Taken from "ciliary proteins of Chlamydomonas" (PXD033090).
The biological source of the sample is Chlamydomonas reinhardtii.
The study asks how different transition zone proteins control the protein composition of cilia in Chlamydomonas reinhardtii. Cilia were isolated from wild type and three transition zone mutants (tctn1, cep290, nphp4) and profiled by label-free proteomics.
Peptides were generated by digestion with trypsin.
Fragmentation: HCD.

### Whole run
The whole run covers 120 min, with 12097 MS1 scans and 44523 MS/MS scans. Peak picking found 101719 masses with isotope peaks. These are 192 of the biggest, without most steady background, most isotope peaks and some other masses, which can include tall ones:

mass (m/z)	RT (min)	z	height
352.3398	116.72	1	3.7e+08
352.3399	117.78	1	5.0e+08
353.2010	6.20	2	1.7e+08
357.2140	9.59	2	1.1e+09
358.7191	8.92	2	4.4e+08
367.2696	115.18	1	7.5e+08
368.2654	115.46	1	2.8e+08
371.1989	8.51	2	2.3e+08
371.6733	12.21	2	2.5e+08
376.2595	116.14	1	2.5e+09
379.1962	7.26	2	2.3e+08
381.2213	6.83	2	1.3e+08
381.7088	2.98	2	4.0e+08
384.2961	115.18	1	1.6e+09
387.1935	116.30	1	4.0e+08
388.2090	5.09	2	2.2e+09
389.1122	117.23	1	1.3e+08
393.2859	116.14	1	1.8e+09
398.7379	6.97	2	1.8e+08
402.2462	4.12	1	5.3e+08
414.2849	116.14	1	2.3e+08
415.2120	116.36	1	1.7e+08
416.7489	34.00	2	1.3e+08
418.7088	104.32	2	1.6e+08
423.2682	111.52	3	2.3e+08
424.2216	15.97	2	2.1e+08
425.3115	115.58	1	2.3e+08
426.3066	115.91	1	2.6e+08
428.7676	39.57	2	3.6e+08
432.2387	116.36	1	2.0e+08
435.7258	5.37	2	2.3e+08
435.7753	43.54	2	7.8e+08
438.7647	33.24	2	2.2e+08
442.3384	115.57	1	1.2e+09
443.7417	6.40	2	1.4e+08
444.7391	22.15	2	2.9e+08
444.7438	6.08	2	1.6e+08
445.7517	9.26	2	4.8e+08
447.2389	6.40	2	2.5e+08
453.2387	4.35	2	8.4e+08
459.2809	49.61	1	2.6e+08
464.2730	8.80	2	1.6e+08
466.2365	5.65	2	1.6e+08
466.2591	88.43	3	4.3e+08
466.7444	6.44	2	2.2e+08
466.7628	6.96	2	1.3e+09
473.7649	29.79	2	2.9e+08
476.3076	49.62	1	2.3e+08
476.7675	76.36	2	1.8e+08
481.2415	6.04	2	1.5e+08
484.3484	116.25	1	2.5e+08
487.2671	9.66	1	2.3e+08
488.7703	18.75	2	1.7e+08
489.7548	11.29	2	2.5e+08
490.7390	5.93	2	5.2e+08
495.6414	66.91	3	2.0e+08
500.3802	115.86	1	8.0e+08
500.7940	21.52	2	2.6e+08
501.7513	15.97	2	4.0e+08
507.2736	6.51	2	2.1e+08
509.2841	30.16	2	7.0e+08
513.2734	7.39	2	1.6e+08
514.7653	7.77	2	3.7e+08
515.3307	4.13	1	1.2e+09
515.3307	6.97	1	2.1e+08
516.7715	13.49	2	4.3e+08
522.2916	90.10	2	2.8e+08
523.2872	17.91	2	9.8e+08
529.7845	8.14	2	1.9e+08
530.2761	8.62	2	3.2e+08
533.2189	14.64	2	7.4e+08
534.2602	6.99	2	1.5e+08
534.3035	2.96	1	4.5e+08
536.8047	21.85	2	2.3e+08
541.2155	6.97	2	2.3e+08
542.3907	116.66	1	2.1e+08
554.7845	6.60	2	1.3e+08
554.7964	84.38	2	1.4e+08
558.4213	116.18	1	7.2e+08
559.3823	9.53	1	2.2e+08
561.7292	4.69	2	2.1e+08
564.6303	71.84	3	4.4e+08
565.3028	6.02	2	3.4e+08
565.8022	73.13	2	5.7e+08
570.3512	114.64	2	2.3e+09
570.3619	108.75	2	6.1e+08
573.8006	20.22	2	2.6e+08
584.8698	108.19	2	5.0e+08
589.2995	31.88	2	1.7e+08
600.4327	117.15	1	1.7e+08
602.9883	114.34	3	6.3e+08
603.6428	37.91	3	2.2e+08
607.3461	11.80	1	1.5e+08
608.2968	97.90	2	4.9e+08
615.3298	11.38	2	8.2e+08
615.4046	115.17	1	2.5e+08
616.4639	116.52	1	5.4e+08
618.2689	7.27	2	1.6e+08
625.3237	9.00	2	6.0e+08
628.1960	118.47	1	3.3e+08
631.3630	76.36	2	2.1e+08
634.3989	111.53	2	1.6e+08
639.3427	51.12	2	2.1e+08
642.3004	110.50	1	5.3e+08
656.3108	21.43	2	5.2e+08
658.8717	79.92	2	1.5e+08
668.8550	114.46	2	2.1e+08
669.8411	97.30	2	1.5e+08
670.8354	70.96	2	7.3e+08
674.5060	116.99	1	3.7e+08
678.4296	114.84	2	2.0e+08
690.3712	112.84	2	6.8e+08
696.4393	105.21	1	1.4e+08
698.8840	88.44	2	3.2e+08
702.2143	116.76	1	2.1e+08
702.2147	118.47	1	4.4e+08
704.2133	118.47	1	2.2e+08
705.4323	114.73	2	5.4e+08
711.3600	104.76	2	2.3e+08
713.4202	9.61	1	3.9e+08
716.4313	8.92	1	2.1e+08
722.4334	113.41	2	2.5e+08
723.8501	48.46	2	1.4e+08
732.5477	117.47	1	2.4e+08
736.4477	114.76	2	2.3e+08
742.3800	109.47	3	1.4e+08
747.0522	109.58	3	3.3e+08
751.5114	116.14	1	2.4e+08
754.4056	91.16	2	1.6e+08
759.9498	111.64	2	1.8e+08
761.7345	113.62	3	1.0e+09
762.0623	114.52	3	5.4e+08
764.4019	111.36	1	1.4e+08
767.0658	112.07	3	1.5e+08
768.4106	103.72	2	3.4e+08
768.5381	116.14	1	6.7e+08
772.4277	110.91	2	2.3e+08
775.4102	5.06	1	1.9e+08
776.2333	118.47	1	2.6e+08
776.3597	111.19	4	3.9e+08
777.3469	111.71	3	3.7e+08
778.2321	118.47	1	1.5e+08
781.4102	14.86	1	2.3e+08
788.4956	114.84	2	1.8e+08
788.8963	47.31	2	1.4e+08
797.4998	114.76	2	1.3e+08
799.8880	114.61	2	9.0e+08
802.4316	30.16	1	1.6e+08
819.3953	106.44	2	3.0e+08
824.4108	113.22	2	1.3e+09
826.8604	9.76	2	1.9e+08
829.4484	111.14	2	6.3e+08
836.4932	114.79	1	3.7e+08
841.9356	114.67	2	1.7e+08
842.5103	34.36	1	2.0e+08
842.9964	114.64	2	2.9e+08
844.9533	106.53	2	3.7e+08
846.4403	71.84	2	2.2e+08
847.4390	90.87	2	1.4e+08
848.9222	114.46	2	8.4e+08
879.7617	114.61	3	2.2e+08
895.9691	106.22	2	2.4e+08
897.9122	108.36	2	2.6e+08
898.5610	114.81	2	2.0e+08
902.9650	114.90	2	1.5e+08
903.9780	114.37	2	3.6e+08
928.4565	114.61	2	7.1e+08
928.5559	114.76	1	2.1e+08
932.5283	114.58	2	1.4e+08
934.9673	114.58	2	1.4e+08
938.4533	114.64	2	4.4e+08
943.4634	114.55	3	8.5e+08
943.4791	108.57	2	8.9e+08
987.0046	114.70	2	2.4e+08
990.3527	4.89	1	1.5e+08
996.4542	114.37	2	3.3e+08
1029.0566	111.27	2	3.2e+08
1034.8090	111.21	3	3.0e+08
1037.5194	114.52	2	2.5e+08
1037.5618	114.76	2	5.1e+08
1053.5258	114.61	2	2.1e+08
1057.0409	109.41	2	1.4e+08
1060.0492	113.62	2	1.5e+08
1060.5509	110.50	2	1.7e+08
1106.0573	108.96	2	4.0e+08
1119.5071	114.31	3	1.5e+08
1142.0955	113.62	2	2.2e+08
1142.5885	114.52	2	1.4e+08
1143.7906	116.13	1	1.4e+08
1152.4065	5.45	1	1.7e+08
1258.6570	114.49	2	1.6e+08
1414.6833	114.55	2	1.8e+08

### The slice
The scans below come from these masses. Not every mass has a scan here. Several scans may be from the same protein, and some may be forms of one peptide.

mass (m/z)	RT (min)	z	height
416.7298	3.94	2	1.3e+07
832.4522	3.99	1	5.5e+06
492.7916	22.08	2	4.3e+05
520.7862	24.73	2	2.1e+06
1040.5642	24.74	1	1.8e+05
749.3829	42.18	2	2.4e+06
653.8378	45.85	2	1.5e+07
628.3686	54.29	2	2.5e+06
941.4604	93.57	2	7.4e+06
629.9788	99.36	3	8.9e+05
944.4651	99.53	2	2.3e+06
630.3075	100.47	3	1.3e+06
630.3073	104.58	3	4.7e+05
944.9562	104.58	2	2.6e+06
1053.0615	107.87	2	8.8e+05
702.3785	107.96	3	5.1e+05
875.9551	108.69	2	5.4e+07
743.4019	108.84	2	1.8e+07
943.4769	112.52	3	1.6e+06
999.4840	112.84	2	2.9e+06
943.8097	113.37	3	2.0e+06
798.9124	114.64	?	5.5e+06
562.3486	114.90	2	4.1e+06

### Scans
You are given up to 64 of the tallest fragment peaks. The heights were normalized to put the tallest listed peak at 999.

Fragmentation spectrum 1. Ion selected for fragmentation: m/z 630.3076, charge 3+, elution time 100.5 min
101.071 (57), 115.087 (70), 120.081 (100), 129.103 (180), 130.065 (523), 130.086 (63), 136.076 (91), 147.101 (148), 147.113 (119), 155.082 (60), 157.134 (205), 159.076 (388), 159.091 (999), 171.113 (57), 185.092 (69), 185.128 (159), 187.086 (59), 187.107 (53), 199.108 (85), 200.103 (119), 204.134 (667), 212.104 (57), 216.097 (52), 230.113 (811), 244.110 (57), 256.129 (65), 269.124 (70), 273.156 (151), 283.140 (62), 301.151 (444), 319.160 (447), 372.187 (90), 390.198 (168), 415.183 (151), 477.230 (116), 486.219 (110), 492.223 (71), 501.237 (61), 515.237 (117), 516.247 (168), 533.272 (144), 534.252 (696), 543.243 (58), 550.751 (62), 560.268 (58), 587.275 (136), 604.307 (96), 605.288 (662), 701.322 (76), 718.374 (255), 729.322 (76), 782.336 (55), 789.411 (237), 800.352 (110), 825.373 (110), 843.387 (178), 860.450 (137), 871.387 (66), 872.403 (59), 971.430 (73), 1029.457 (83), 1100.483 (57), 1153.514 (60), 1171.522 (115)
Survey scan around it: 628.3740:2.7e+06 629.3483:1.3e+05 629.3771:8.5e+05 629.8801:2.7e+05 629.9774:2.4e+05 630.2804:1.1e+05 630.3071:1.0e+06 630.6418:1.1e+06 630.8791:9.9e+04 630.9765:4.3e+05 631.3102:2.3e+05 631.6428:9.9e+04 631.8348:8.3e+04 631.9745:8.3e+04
Interpretation: TGAAPTTDAGWAALAGSAN[Deamidated]GK
Chance of being right: 99%
From: Tyrosine-protein kinase ephrin type A/B receptor-like domain-containing protein (CHLRE_16g650600v5, A8J9H7)
Explained peaks: {"147.11": "y1", "204.13": "y2", "319.16": "y3", "390.20": "y4", "477.23": "y5", "534.25": "y6", "605.29": "y7", "718.37": "y8", "789.41": "y9", "860.45": "y10", "159.08": "b2", "230.11": "b3", "301.15": "b4", "843.39": "b10", "1029.46": "b11", "129.10": "y1-H2O", "130.09": "y1-NH3", "187.11": "y2-NH3", "372.19": "y4-H2O", "187.09": "y4-NH3 2+", "516.25": "y6-H2O", "587.28": "y7-H2O", "212.10": "b3-H2O", "283.14": "b4-H2O", "825.37": "b10-H2O", "273.16": "a4", "157.13": "int AL-CO", "171.11": "int PT-CO", "185.13": "int AL", "199.11": "int PT", "200.10": "int GAA", "216.10": "int AGS", "244.11": "int GW", "415.18": "int PTTD", "486.22": "int PTTDA", "543.24": "int PTTDAG", "159.09": "imm(W)"}

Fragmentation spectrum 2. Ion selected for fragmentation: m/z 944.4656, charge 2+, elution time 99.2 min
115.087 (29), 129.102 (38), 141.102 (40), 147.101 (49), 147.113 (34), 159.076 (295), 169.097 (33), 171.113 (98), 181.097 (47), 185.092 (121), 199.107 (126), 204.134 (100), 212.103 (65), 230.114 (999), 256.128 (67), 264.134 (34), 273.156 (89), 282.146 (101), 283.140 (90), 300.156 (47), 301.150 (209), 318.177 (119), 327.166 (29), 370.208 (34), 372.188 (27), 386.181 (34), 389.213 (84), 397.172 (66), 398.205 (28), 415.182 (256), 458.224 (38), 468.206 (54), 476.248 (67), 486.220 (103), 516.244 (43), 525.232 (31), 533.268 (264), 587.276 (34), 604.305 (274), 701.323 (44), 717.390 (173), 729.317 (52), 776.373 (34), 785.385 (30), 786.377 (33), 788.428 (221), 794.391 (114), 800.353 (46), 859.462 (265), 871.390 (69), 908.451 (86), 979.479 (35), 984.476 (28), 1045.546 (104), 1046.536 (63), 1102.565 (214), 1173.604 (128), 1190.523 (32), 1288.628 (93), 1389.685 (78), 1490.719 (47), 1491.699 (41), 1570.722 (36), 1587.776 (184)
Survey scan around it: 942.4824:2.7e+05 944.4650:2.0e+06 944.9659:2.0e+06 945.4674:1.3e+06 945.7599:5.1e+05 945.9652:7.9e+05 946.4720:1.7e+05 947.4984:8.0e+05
Relative to scan 1, the neutral mass is about 0.98 Da lighter. The peaks in common include scan 1's b2, b3, b4, y1 and y2. Moved by the same mass: scan 1's y3 to 318.18, y4 to 389.21, y5 to 476.25, y6 to 533.27, y7 to 604.31.
Interpretation: TGAAPTTDAGWAALAGSANGK
Chance of being right: 99%
From: Tyrosine-protein kinase ephrin type A/B receptor-like domain-containing protein (CHLRE_16g650600v5, A8J9H7)
Explained peaks: {"147.11": "y1", "204.13": "y2", "318.18": "y3", "389.21": "y4", "476.25": "y5", "533.27": "y6", "604.31": "y7", "717.39": "y8", "788.43": "y9", "859.46": "y10", "1045.55": "y11", "1102.57": "y12", "1173.60": "y13", "1288.63": "y14", "1389.69": "y15", "1490.72": "y16", "1587.78": "y17", "794.39": "y17 2+", "159.08": "b2", "230.11": "b3", "301.15": "b4", "398.21": "b5", "129.10": "y1-H2O", "372.19": "y4-NH3", "516.24": "y6-NH3", "587.28": "y7-NH3", "785.39": "y17-H2O 2+", "212.10": "b3-H2O", "283.14": "b4-H2O", "273.16": "a4", "370.21": "a5", "141.10": "int AP-CO", "169.10": "int AP", "171.11": "int PT-CO", "181.10": "int PT-H2O", "199.11": "int PT", "282.15": "int PTT-H2O", "300.16": "int PTT", "386.18": "int AGWA", "415.18": "int PTTD", "486.22": "int PTTDA"}

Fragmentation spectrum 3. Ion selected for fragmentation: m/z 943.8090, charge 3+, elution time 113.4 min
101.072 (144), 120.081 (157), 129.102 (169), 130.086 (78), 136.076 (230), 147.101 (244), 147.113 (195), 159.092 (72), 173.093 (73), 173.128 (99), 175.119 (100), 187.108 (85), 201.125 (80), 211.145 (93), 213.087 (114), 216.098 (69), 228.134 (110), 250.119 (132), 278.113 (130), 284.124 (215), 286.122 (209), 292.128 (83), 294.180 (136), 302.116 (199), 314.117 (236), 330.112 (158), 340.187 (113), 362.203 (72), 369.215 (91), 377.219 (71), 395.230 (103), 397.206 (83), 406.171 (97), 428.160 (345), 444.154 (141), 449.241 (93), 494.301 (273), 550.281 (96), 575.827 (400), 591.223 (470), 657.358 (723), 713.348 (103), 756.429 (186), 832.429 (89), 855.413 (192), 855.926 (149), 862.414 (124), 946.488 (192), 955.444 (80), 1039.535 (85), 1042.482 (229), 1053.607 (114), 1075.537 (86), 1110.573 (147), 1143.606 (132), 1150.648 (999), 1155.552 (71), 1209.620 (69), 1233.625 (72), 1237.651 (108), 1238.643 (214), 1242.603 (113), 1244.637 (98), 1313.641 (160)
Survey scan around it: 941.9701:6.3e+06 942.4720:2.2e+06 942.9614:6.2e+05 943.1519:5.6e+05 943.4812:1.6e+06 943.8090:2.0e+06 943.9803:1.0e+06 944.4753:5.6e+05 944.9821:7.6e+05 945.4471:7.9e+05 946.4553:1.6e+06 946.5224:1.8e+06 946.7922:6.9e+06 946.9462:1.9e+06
Interpretation: TALTM[Oxidation]TNVGAAAPNAIASLSNQYTSGGTK at M+3
Chance of being right: 85%
Lower-ranked matches: something unlisted [15%]
From: Tyrosine-protein kinase ephrin type A/B receptor-like domain-containing protein (CHLRE_16g650600v5, A8J9H7)
Explained peaks: {"147.11": "y1", "362.20": "y4", "449.24": "y5", "550.28": "y6", "713.35": "y7", "955.44": "y9", "1042.48": "y10", "1155.55": "y11", "1242.60": "y12", "1313.64": "y13", "1039.54": "y22 2+", "173.09": "b2", "129.10": "y1-H2O", "130.09": "y1-NH3", "369.22": "b4-H2O", "101.07": "imm(Q)", "136.08": "imm(Y)"}

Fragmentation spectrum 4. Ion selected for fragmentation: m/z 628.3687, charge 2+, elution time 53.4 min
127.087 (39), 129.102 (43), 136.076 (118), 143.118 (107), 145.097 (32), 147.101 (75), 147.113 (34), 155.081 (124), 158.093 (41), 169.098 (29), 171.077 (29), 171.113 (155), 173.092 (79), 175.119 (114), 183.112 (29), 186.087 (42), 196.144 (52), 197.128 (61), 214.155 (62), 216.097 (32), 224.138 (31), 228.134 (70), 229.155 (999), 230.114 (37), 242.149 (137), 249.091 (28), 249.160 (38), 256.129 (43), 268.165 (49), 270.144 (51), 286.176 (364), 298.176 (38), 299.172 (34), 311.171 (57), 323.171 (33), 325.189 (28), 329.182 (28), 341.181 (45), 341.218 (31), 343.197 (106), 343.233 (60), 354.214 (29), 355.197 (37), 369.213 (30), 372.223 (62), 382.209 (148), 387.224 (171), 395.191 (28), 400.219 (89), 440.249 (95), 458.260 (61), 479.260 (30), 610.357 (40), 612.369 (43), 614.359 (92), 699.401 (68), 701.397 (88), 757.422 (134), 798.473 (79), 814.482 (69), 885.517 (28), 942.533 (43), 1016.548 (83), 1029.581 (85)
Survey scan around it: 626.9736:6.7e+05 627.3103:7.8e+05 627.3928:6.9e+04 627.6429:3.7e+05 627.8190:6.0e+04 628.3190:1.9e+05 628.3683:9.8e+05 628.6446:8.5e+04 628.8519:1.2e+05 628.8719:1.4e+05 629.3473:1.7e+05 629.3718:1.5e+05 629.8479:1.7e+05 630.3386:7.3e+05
Interpretation: AVTSVVSPATPVK
Chance of being right: 99%
From: Tyrosine-protein kinase ephrin type A/B receptor-like domain-containing protein (CHLRE_16g650600v5, A8J9H7)
Explained peaks: {"147.11": "y1", "343.23": "y3", "612.37": "y6", "699.40": "y7", "798.47": "y8", "171.11": "b2", "458.26": "b5", "129.10": "y1-H2O", "229.16": "y2-NH3", "298.18": "y6-NH3 2+", "341.18": "b4-H2O", "440.25": "b5-H2O", "143.12": "a2", "256.13": "int SPA", "268.17": "int SVV-H2O", "270.14": "int PAT", "286.18": "int SVV", "355.20": "int VSPA", "369.21": "int ATPV", "387.22": "int VTSV"}

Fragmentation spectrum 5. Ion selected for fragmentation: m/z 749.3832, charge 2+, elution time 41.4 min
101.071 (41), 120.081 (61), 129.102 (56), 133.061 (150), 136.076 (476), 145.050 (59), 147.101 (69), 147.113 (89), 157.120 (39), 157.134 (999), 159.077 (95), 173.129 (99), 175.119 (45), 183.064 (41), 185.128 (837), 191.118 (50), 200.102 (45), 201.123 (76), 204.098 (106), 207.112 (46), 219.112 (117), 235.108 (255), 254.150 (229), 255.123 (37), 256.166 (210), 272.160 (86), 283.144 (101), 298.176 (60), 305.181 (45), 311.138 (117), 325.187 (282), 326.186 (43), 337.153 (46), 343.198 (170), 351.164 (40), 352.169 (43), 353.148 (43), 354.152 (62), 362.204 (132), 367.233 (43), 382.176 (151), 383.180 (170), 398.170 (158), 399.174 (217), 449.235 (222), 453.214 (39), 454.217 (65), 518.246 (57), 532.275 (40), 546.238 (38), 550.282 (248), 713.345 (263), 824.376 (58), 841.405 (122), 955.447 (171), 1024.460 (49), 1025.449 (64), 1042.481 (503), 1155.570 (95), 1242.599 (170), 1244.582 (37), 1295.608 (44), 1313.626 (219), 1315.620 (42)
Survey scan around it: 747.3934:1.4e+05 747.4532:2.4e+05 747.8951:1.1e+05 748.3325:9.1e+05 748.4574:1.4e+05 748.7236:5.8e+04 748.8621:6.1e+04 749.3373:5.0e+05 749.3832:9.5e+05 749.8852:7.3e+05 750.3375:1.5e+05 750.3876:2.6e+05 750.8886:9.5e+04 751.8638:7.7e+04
Interpretation: AIASLSNQYTSGGTK
Chance of being right: 99%
From: Tyrosine-protein kinase ephrin type A/B receptor-like domain-containing protein (CHLRE_16g650600v5, A8J9H7)
Explained peaks: {"147.11": "y1", "305.18": "y3", "362.20": "y4", "449.24": "y5", "550.28": "y6", "713.35": "y7", "841.41": "y8", "955.45": "y9", "1042.48": "y10", "1155.57": "y11", "1242.60": "y12", "1313.63": "y13", "185.13": "b2", "256.17": "b3", "343.20": "b4", "129.10": "y1-H2O", "532.28": "y6-H2O", "824.38": "y8-NH3", "1024.46": "y10-H2O", "1025.45": "y10-NH3", "325.19": "b4-H2O", "157.13": "a2", "159.08": "int AS", "173.13": "int SL-CO", "201.12": "int SL", "254.15": "int IAS-H2O", "272.16": "int IAS", "101.07": "imm(Q)", "136.08": "imm(Y)"}

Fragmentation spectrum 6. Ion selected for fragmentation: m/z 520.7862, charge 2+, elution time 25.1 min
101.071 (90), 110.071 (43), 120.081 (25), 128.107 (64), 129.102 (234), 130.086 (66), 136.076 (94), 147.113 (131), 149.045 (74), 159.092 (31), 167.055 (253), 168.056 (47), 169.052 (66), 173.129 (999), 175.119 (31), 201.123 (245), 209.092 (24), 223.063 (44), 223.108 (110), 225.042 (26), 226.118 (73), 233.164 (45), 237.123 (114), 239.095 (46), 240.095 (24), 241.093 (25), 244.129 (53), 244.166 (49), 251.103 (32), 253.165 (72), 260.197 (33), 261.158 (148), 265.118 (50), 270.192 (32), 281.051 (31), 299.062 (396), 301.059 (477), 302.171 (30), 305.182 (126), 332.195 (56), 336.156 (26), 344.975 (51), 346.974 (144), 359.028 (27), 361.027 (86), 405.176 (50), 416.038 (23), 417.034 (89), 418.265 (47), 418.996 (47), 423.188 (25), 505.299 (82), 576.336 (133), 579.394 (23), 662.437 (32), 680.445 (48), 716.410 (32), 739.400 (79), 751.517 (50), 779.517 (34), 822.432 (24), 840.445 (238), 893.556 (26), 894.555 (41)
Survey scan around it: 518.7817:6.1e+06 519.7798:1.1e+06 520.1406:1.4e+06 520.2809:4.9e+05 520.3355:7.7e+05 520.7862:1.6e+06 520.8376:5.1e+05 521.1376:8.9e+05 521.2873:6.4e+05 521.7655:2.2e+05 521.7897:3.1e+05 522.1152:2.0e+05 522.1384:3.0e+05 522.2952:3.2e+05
Interpretation: TVTYASIGTK
Chance of being right: 99%
From: Tyrosine-protein kinase ephrin type A/B receptor-like domain-containing protein (CHLRE_16g650600v5, A8J9H7)
Explained peaks: {"147.11": "y1", "305.18": "y3", "418.27": "y4", "505.30": "y5", "576.34": "y6", "739.40": "y7", "840.45": "y8", "201.12": "b2", "302.17": "b3", "129.10": "y1-H2O", "130.09": "y1-NH3", "822.43": "y8-H2O", "173.13": "a2", "336.16": "int TYA", "423.19": "int TYAS", "136.08": "imm(Y)"}

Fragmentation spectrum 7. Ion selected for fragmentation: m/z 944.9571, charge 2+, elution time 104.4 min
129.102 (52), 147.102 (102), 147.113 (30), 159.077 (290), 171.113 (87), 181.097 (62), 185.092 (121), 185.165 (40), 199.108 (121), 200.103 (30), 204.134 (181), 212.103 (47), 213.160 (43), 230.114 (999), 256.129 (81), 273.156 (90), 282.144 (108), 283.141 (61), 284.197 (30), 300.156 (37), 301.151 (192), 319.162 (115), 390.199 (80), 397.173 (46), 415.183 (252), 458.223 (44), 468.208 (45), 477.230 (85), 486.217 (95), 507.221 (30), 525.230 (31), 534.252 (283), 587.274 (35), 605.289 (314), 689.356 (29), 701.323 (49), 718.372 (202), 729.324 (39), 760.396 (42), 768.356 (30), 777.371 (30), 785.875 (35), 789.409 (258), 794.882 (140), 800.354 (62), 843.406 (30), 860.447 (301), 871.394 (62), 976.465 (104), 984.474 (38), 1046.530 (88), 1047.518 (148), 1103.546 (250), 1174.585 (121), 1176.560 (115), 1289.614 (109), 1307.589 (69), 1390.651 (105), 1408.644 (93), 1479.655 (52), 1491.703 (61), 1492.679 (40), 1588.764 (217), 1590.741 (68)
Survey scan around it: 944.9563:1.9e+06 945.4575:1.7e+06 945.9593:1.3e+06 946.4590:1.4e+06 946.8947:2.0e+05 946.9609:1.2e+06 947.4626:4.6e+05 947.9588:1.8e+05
Same neutral mass as scan 1, in a different charge state, but 4 min later. Shared peaks include scan 1's y3, y4, y5, y6, y7, y8, y9 and y10.
Interpretation: TGAAPTTDAGWAALAGSAN[Deamidated]GK
Chance of being right: 99%
From: Tyrosine-protein kinase ephrin type A/B receptor-like domain-containing protein (CHLRE_16g650600v5, A8J9H7)
Explained peaks: {"147.11": "y1", "204.13": "y2", "319.16": "y3", "390.20": "y4", "477.23": "y5", "534.25": "y6", "605.29": "y7", "718.37": "y8", "789.41": "y9", "860.45": "y10", "1046.53": "y11", "1103.55": "y12", "1174.59": "y13", "1289.61": "y14", "1390.65": "y15", "1491.70": "y16", "1588.76": "y17", "794.88": "y17 2+", "159.08": "b2", "230.11": "b3", "301.15": "b4", "129.10": "y1-H2O", "587.27": "y7-H2O", "785.88": "y17-H2O 2+", "212.10": "b3-H2O", "283.14": "b4-H2O", "768.36": "b9-H2O", "273.16": "a4", "171.11": "int PT-CO", "181.10": "int PT-H2O", "199.11": "int PT", "200.10": "int GAA", "282.14": "int PTT-H2O", "300.16": "int PTT", "415.18": "int PTTD", "486.22": "int PTTDA"}

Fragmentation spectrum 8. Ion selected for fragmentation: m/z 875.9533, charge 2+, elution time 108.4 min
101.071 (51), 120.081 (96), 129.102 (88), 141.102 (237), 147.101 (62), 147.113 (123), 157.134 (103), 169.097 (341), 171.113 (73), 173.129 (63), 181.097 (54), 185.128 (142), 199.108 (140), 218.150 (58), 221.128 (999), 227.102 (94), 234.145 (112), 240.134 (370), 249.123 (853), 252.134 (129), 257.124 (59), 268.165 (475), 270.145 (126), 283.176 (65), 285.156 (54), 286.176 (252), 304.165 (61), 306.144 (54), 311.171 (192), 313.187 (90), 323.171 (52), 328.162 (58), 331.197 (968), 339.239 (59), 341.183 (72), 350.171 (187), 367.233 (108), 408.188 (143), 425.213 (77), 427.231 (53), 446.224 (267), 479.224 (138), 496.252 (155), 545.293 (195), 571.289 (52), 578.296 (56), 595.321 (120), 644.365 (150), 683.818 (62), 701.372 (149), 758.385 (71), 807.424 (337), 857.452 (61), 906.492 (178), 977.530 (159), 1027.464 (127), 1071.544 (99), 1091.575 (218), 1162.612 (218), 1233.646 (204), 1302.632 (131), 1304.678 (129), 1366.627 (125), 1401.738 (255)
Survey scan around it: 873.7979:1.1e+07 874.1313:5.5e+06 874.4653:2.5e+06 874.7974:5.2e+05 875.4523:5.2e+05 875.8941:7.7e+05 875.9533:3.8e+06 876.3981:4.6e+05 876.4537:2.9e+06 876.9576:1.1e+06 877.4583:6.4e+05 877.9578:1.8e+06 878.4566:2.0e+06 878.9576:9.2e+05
Interpretation: TFTPAAANAVYVVDPSK
Chance of being right: 99%
From: Tyrosine-protein kinase ephrin type A/B receptor-like domain-containing protein (CHLRE_16g650600v5, A8J9H7)
Explained peaks: {"147.11": "y1", "234.15": "y2", "331.20": "y3", "446.22": "y4", "545.29": "y5", "644.37": "y6", "807.42": "y7", "906.49": "y8", "977.53": "y9", "1091.58": "y10", "1162.61": "y11", "1233.65": "y12", "1304.68": "y13", "1401.74": "y14", "701.37": "y14 2+", "249.12": "b2", "350.17": "b3", "129.10": "y1-H2O", "313.19": "y3-H2O", "571.29": "b6-H2O", "221.13": "a2", "141.10": "int PA-CO", "169.10": "int PA", "171.11": "int AV", "181.10": "int TP-H2O", "199.11": "int TP", "240.13": "int PAA", "252.13": "int TPA-H2O", "257.12": "int AAN", "270.15": "int TPA", "285.16": "int NAV", "311.17": "int PAAA", "328.16": "int AAAN", "341.18": "int TPAA", "425.21": "int PAAAN", "496.25": "int PAAANA", "120.08": "imm(F)"}

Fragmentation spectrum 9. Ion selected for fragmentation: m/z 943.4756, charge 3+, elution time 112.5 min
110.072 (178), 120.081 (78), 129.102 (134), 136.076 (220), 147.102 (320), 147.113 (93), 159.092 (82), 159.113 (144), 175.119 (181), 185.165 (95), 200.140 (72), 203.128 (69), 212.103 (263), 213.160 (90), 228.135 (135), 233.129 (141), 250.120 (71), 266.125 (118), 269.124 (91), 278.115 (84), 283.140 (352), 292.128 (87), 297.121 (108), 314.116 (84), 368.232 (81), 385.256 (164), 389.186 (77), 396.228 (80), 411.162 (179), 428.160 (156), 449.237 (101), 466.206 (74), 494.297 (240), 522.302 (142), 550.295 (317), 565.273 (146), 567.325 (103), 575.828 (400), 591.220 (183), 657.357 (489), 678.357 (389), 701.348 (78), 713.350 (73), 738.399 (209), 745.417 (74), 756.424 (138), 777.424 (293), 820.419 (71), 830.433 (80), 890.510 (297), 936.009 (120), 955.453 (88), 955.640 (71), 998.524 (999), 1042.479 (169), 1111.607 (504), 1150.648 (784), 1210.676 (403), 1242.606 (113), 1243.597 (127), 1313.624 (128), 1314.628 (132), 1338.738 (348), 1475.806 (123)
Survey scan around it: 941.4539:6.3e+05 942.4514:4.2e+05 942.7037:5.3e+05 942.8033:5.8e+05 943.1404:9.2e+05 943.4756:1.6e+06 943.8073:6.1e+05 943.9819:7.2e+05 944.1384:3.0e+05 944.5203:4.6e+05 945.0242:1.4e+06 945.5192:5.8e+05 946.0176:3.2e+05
Interpretation: TALTM[Oxidation]TNVGAAAPNAIASLSNQYTSGGTK at M+2
Chance of being right: 80%
Lower-ranked matches: something unlisted [20%]
From: Tyrosine-protein kinase ephrin type A/B receptor-like domain-containing protein (CHLRE_16g650600v5, A8J9H7), if the peptide is right
Explained peaks: {"147.11": "y1", "449.24": "y5", "713.35": "y7", "955.45": "y9", "1042.48": "y10", "1242.61": "y12", "1313.62": "y13", "129.10": "y1-H2O", "136.08": "imm(Y)", "1314.63": "y13 13C"}

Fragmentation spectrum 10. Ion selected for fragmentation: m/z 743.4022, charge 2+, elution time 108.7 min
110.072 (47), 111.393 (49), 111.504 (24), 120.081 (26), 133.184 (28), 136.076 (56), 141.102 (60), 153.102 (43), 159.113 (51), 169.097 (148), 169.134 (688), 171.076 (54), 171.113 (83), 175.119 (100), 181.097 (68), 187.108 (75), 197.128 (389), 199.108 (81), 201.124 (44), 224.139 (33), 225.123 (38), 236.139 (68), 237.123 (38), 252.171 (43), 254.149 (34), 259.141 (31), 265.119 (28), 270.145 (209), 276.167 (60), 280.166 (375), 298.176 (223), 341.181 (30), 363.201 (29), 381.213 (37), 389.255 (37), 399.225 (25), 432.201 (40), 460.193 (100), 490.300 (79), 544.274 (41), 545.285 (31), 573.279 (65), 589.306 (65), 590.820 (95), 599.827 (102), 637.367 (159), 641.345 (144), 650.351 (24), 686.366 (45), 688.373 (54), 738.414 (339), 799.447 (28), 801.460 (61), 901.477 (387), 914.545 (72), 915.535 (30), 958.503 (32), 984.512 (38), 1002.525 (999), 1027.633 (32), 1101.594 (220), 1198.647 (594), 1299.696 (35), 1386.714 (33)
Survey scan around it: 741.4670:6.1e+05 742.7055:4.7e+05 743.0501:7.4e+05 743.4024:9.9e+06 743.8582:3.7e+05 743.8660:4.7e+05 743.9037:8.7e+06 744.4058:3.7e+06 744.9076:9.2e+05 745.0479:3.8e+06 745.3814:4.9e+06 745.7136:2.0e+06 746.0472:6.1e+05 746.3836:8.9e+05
Interpretation: VSTPVTYTFTITR
Chance of being right: 99%
From: Tyrosine-protein kinase ephrin type A/B receptor-like domain-containing protein (CHLRE_16g650600v5, A8J9H7)
Explained peaks: {"175.12": "y1", "276.17": "y2", "389.26": "y3", "490.30": "y4", "637.37": "y5", "738.41": "y6", "901.48": "y7", "1002.53": "y8", "1101.59": "y9", "1198.65": "y10", "599.83": "y10 2+", "1299.70": "y11", "650.35": "y11 2+", "187.11": "b2", "259.14": "y2-NH3", "984.51": "y8-H2O", "590.82": "y10-H2O 2+", "641.35": "y11-H2O 2+", "169.10": "b2-H2O", "270.15": "b3-H2O", "159.11": "a2", "169.13": "int PV-CO", "171.11": "int TP-CO", "181.10": "int TP-H2O", "197.13": "int PV", "199.11": "int TP", "201.12": "int VT", "237.12": "int TY-CO", "265.12": "int TY", "280.17": "int TPV-H2O", "298.18": "int TPV", "399.23": "int TPVT", "120.08": "imm(F)", "136.08": "imm(Y)"}

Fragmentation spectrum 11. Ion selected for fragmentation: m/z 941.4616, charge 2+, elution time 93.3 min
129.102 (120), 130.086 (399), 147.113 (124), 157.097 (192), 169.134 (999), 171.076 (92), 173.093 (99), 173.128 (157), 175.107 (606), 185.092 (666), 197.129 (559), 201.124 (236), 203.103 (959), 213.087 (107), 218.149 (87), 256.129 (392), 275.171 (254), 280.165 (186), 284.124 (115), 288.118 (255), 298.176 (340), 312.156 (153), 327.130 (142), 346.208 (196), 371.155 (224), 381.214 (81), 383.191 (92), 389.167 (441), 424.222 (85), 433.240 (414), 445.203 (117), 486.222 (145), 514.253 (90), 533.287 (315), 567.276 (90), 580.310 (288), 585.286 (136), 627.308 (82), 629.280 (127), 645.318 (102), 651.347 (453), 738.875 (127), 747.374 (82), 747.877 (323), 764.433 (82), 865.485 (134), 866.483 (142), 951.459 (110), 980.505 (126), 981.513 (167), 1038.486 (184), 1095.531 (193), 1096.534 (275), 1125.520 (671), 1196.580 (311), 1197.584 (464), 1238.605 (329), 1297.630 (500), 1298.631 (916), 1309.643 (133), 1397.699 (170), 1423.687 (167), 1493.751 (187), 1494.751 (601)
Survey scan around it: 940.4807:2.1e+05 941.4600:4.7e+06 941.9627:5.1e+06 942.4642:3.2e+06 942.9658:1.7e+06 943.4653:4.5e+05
Interpretation: TTADPVTTDDTIAFSAGAK
Chance of being right: 99%
From: Tyrosine-protein kinase ephrin type A/B receptor-like domain-containing protein (CHLRE_16g650600v5, A8J9H7)
Explained peaks: {"147.11": "y1", "218.15": "y2", "275.17": "y3", "346.21": "y4", "433.24": "y5", "580.31": "y6", "651.35": "y7", "764.43": "y8", "865.49": "y9", "980.51": "y10", "1095.53": "y11", "1196.58": "y12", "1297.63": "y13", "1493.75": "y15", "747.37": "y15 2+", "203.10": "b2", "389.17": "b4", "486.22": "b5", "585.29": "b6", "129.10": "y1-H2O", "130.09": "y1-NH3", "201.12": "y2-NH3", "185.09": "b2-H2O", "256.13": "b3-H2O", "371.16": "b4-H2O", "567.28": "b6-H2O", "175.11": "a2", "169.13": "int PV-CO", "173.09": "int TA", "197.13": "int PV", "213.09": "int DP", "280.17": "int PVT-H2O", "284.12": "int ADP", "288.12": "int TAD", "298.18": "int PVT", "312.16": "int DPV", "383.19": "int ADPV", "514.25": "int PVTTD", "629.28": "int PVTTDD", "866.48": "y9 13C"}

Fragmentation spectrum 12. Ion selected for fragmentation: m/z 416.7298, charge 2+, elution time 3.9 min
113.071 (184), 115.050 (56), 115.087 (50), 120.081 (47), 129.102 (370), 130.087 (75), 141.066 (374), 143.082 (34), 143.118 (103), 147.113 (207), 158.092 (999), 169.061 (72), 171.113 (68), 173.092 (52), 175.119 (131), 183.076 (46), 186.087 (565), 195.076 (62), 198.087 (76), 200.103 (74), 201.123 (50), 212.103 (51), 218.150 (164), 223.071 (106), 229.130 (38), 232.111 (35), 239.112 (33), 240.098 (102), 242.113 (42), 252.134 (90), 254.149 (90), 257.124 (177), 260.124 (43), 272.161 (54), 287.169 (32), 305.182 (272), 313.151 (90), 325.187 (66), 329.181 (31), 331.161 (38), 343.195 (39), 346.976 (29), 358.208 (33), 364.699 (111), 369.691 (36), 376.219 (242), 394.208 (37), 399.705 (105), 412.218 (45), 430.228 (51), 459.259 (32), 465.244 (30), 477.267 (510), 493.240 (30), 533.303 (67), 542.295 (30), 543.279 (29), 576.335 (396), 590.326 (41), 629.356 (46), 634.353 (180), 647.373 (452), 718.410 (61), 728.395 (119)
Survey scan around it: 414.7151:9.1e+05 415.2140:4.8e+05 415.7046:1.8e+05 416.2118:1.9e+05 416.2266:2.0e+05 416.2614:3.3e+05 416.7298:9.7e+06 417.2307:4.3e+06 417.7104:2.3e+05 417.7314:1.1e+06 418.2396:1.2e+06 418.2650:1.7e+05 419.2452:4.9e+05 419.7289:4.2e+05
Interpretation: NAAVTASAK
Chance of being right: 99%
From: Tyrosine-protein kinase ephrin type A/B receptor-like domain-containing protein (CHLRE_16g650600v5, A8J9H7)
Explained peaks: {"147.11": "y1", "218.15": "y2", "305.18": "y3", "376.22": "y4", "477.27": "y5", "576.34": "y6", "647.37": "y7", "718.41": "y8", "186.09": "b2", "257.12": "b3", "129.10": "y1-H2O", "130.09": "y1-NH3", "201.12": "y2-NH3", "287.17": "y3-H2O", "358.21": "y4-H2O", "459.26": "y5-H2O", "629.36": "y7-H2O", "169.06": "b2-NH3", "239.11": "b3-H2O", "240.10": "b3-NH3", "158.09": "a2", "229.13": "a3", "115.09": "int AA-CO", "143.08": "int AA", "143.12": "int AV-CO", "171.11": "int AV", "173.09": "int TA", "242.11": "int TAS-H2O", "254.15": "int AVT-H2O", "260.12": "int TAS", "272.16": "int AVT", "331.16": "int TASA", "343.20": "int AAVT"}

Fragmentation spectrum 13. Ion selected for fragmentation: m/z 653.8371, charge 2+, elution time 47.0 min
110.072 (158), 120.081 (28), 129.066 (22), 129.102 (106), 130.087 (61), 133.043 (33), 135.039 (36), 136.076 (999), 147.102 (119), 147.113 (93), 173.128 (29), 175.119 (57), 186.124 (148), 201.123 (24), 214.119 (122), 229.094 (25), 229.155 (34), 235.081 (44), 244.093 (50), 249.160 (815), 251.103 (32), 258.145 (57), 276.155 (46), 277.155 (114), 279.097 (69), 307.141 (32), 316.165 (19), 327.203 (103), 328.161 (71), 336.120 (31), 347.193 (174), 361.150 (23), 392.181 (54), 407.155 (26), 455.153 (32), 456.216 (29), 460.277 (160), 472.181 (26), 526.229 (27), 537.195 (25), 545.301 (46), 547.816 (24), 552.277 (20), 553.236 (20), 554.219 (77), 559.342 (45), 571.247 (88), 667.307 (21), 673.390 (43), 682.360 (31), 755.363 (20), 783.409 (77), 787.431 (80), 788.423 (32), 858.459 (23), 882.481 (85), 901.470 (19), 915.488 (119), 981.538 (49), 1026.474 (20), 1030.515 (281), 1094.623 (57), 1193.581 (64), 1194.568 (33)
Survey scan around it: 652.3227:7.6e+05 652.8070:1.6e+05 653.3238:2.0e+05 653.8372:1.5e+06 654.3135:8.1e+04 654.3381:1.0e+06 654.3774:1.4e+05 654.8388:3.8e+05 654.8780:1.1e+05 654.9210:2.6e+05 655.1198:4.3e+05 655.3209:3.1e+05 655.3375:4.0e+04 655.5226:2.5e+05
Interpretation: LYDGANNVIAEK
Chance of being right: 99%
From: Tyrosine-protein kinase ephrin type A/B receptor-like domain-containing protein (CHLRE_16g650600v5, A8J9H7)
Explained peaks: {"147.11": "y1", "276.16": "y2", "347.19": "y3", "460.28": "y4", "559.34": "y5", "673.39": "y6", "787.43": "y7", "915.49": "y9", "1030.52": "y10", "1193.58": "y11", "277.16": "b2", "392.18": "b3", "129.10": "y1-H2O", "130.09": "y1-NH3", "258.15": "y2-H2O", "249.16": "a2", "129.07": "int GA", "186.12": "int NV-CO", "214.12": "int NV", "229.09": "int NN", "244.09": "int DGA", "251.10": "int YD-CO", "279.10": "int YD", "327.20": "int NVI", "328.16": "int NNV", "336.12": "int YDG", "407.16": "int YDGA", "136.08": "imm(Y)"}

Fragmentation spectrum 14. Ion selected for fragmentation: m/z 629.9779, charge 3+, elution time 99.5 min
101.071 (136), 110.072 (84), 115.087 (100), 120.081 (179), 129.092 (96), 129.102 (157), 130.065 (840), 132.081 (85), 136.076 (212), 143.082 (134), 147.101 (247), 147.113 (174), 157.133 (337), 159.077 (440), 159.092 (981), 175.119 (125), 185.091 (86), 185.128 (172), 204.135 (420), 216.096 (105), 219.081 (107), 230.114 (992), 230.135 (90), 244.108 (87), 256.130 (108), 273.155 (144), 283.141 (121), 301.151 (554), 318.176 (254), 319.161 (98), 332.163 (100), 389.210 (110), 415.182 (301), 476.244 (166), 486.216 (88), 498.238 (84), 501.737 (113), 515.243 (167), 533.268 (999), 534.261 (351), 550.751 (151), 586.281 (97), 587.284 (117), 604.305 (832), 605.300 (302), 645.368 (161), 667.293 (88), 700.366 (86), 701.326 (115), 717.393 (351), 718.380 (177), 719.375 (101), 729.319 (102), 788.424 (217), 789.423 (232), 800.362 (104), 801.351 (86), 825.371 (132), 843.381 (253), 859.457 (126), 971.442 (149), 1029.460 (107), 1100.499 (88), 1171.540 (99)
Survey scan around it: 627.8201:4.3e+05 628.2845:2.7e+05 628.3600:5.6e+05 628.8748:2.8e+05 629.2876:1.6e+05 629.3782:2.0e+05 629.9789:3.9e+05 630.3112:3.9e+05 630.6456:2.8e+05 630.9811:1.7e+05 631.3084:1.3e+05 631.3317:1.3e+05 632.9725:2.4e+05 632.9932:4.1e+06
Same neutral mass as scan 2, at another charge and at about the same time. The peaks in common include that scan's y3, y4, y5, y6, y7, y8, y9 and y10.
Interpretation: TGAAPTTDAGWAALAGSANGK
Chance of being right: 99%
From: Tyrosine-protein kinase ephrin type A/B receptor-like domain-containing protein (CHLRE_16g650600v5, A8J9H7)
Explained peaks: {"147.11": "y1", "204.14": "y2", "318.18": "y3", "389.21": "y4", "476.24": "y5", "533.27": "y6", "604.31": "y7", "717.39": "y8", "788.42": "y9", "859.46": "y10", "159.08": "b2", "230.11": "b3", "301.15": "b4", "843.38": "b10", "1029.46": "b11", "1100.50": "b12", "1171.54": "b13", "129.10": "y1-H2O", "587.28": "y7-NH3", "700.37": "y8-NH3", "283.14": "b4-H2O", "825.37": "b10-H2O", "273.16": "a4", "115.09": "int AA-CO", "143.08": "int AA", "157.13": "int AL-CO", "185.13": "int AL", "216.10": "int AGS", "244.11": "int GW", "415.18": "int PTTD", "486.22": "int PTTDA", "159.09": "imm(W)"}

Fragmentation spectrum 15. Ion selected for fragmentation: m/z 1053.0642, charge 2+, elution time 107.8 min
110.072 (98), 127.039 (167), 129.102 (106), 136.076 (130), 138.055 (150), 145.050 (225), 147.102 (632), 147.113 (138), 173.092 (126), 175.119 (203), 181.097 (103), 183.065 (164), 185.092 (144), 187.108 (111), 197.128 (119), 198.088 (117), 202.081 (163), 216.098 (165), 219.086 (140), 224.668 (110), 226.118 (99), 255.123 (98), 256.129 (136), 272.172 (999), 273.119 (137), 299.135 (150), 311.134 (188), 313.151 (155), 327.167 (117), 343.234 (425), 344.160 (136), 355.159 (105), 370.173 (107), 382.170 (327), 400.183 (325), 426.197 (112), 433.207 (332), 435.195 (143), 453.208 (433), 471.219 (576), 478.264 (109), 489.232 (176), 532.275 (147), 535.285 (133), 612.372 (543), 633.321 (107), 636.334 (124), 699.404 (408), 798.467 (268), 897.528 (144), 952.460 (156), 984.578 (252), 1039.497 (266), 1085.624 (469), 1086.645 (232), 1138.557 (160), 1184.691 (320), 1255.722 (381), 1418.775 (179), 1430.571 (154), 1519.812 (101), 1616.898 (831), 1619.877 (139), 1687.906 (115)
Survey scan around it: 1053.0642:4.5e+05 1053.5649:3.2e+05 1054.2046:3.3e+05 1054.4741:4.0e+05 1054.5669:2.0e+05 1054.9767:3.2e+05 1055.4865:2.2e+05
Against scan 4, this peptide measures about 849.39 Da heavier. Shared peaks include scan 4's y1, y3, y6, y7 and y8.
Interpretation: ASGTTAPTYAVTSVVSPATPVK
Chance of being right: 99%
From: Tyrosine-protein kinase ephrin type A/B receptor-like domain-containing protein (CHLRE_16g650600v5, A8J9H7)
Explained peaks: {"147.11": "y1", "343.23": "y3", "612.37": "y6", "699.40": "y7", "798.47": "y8", "897.53": "y9", "984.58": "y10", "1085.62": "y11", "1184.69": "y12", "1255.72": "y13", "1418.78": "y14", "1519.81": "y15", "1616.90": "y16", "1687.91": "y17", "216.10": "b3", "489.23": "b6", "129.10": "y1-H2O", "198.09": "b3-H2O", "299.14": "b4-H2O", "400.18": "b5-H2O", "471.22": "b6-H2O", "173.09": "int TA", "185.09": "int SP", "187.11": "int SV", "197.13": "int PV", "256.13": "int SPA", "433.21": "int APTY", "532.28": "int PTYAV", "633.32": "int PTYAVT", "136.08": "imm(Y)"}

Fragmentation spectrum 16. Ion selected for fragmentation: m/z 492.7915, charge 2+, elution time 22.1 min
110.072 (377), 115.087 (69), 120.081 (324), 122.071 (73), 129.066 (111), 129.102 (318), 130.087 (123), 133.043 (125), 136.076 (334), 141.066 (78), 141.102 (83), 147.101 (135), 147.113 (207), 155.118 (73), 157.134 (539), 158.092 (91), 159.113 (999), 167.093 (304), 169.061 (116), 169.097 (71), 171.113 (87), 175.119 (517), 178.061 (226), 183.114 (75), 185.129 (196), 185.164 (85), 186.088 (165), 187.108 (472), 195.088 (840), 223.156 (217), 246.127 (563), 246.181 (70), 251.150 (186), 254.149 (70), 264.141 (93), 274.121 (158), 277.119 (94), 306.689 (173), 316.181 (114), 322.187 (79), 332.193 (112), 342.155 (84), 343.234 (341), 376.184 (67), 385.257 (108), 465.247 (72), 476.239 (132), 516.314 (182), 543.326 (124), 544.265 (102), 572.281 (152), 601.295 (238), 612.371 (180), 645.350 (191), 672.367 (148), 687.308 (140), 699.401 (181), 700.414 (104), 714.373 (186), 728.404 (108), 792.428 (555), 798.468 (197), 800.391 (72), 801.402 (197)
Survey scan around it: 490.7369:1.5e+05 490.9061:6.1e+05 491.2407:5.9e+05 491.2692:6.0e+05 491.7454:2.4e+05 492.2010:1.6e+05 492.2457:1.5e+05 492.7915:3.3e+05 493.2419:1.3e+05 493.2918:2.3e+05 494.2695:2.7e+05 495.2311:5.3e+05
Against scan 4, the neutral mass is about 271.15 Da lighter. Recurring here: that scan's y1, y3, y6, y7 and y8. Moved by the same mass: that scan's b5 to 187.11 (b2 here).
Interpretation: SVVSPATPVK
Chance of being right: 99%
From: Tyrosine-protein kinase ephrin type A/B receptor-like domain-containing protein (CHLRE_16g650600v5, A8J9H7)
Explained peaks: {"147.11": "y1", "246.18": "y2", "343.23": "y3", "612.37": "y6", "306.69": "y6 2+", "699.40": "y7", "798.47": "y8", "187.11": "b2", "129.10": "y1-H2O", "130.09": "y1-NH3", "169.10": "b2-H2O", "159.11": "a2"}

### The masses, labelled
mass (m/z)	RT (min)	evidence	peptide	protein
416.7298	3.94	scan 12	NAAVTASAK	Tyrosine-protein kinase ephrin type A/B receptor-like domain-containing protein (A8J9H7)
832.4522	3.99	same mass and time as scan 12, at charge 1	NAAVTASAK	Tyrosine-protein kinase ephrin type A/B receptor-like domain-containing protein (A8J9H7)
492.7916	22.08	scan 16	SVVSPATPVK	Tyrosine-protein kinase ephrin type A/B receptor-like domain-containing protein (A8J9H7)
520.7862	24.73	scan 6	TVTYASIGTK	Tyrosine-protein kinase ephrin type A/B receptor-like domain-containing protein (A8J9H7)
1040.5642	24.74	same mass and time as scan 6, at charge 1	TVTYASIGTK	Tyrosine-protein kinase ephrin type A/B receptor-like domain-containing protein (A8J9H7)
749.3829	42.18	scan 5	AIASLSNQYTSGGTK	Tyrosine-protein kinase ephrin type A/B receptor-like domain-containing protein (A8J9H7)
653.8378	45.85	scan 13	LYDGANNVIAEK	Tyrosine-protein kinase ephrin type A/B receptor-like domain-containing protein (A8J9H7)
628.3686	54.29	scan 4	AVTSVVSPATPVK	Tyrosine-protein kinase ephrin type A/B receptor-like domain-containing protein (A8J9H7)
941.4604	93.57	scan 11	TTADPVTTDDTIAFSAGAK	Tyrosine-protein kinase ephrin type A/B receptor-like domain-containing protein (A8J9H7)
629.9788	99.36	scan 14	TGAAPTTDAGWAALAGSANGK	Tyrosine-protein kinase ephrin type A/B receptor-like domain-containing protein (A8J9H7)
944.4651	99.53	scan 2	TGAAPTTDAGWAALAGSANGK	Tyrosine-protein kinase ephrin type A/B receptor-like domain-containing protein (A8J9H7)
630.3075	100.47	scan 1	TGAAPTTDAGWAALAGSAN[Deamidated]GK	Tyrosine-protein kinase ephrin type A/B receptor-like domain-containing protein (A8J9H7)
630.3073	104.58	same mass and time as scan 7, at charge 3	TGAAPTTDAGWAALAGSAN[Deamidated]GK	Tyrosine-protein kinase ephrin type A/B receptor-like domain-containing protein (A8J9H7)
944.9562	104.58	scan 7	TGAAPTTDAGWAALAGSAN[Deamidated]GK	Tyrosine-protein kinase ephrin type A/B receptor-like domain-containing protein (A8J9H7)
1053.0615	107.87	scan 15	ASGTTAPTYAVTSVVSPATPVK	Tyrosine-protein kinase ephrin type A/B receptor-like domain-containing protein (A8J9H7)
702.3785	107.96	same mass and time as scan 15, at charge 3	ASGTTAPTYAVTSVVSPATPVK	Tyrosine-protein kinase ephrin type A/B receptor-like domain-containing protein (A8J9H7)
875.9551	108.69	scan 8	TFTPAAANAVYVVDPSK	Tyrosine-protein kinase ephrin type A/B receptor-like domain-containing protein (A8J9H7)
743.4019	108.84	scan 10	VSTPVTYTFTITR	Tyrosine-protein kinase ephrin type A/B receptor-like domain-containing protein (A8J9H7)
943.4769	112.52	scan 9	TALTM[Oxidation]TNVGAAAPNAIASLSNQYTSGGTK at M+2 (uncertain)	Tyrosine-protein kinase ephrin type A/B receptor-like domain-containing protein (A8J9H7), if the peptide is right
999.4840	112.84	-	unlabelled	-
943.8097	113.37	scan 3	TALTM[Oxidation]TNVGAAAPNAIASLSNQYTSGGTK at M+3	Tyrosine-protein kinase ephrin type A/B receptor-like domain-containing protein (A8J9H7)
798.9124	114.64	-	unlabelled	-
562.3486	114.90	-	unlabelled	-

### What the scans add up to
- Scans 1, 2, 3, 4, 5, 6, 7, 8, 10, 11, 12, 13, 14, 15 and 16: 12 peptides of Tyrosine-protein kinase ephrin type A/B receptor-like domain-containing protein (CHLRE_16g650600v5, A8J9H7). These scans cover residues 116-125, 252-268, 363-374, 392-410, 433-461, 667-687, 778-786 and 856-890 of its 1987 residues. Scan 9 may belong here too.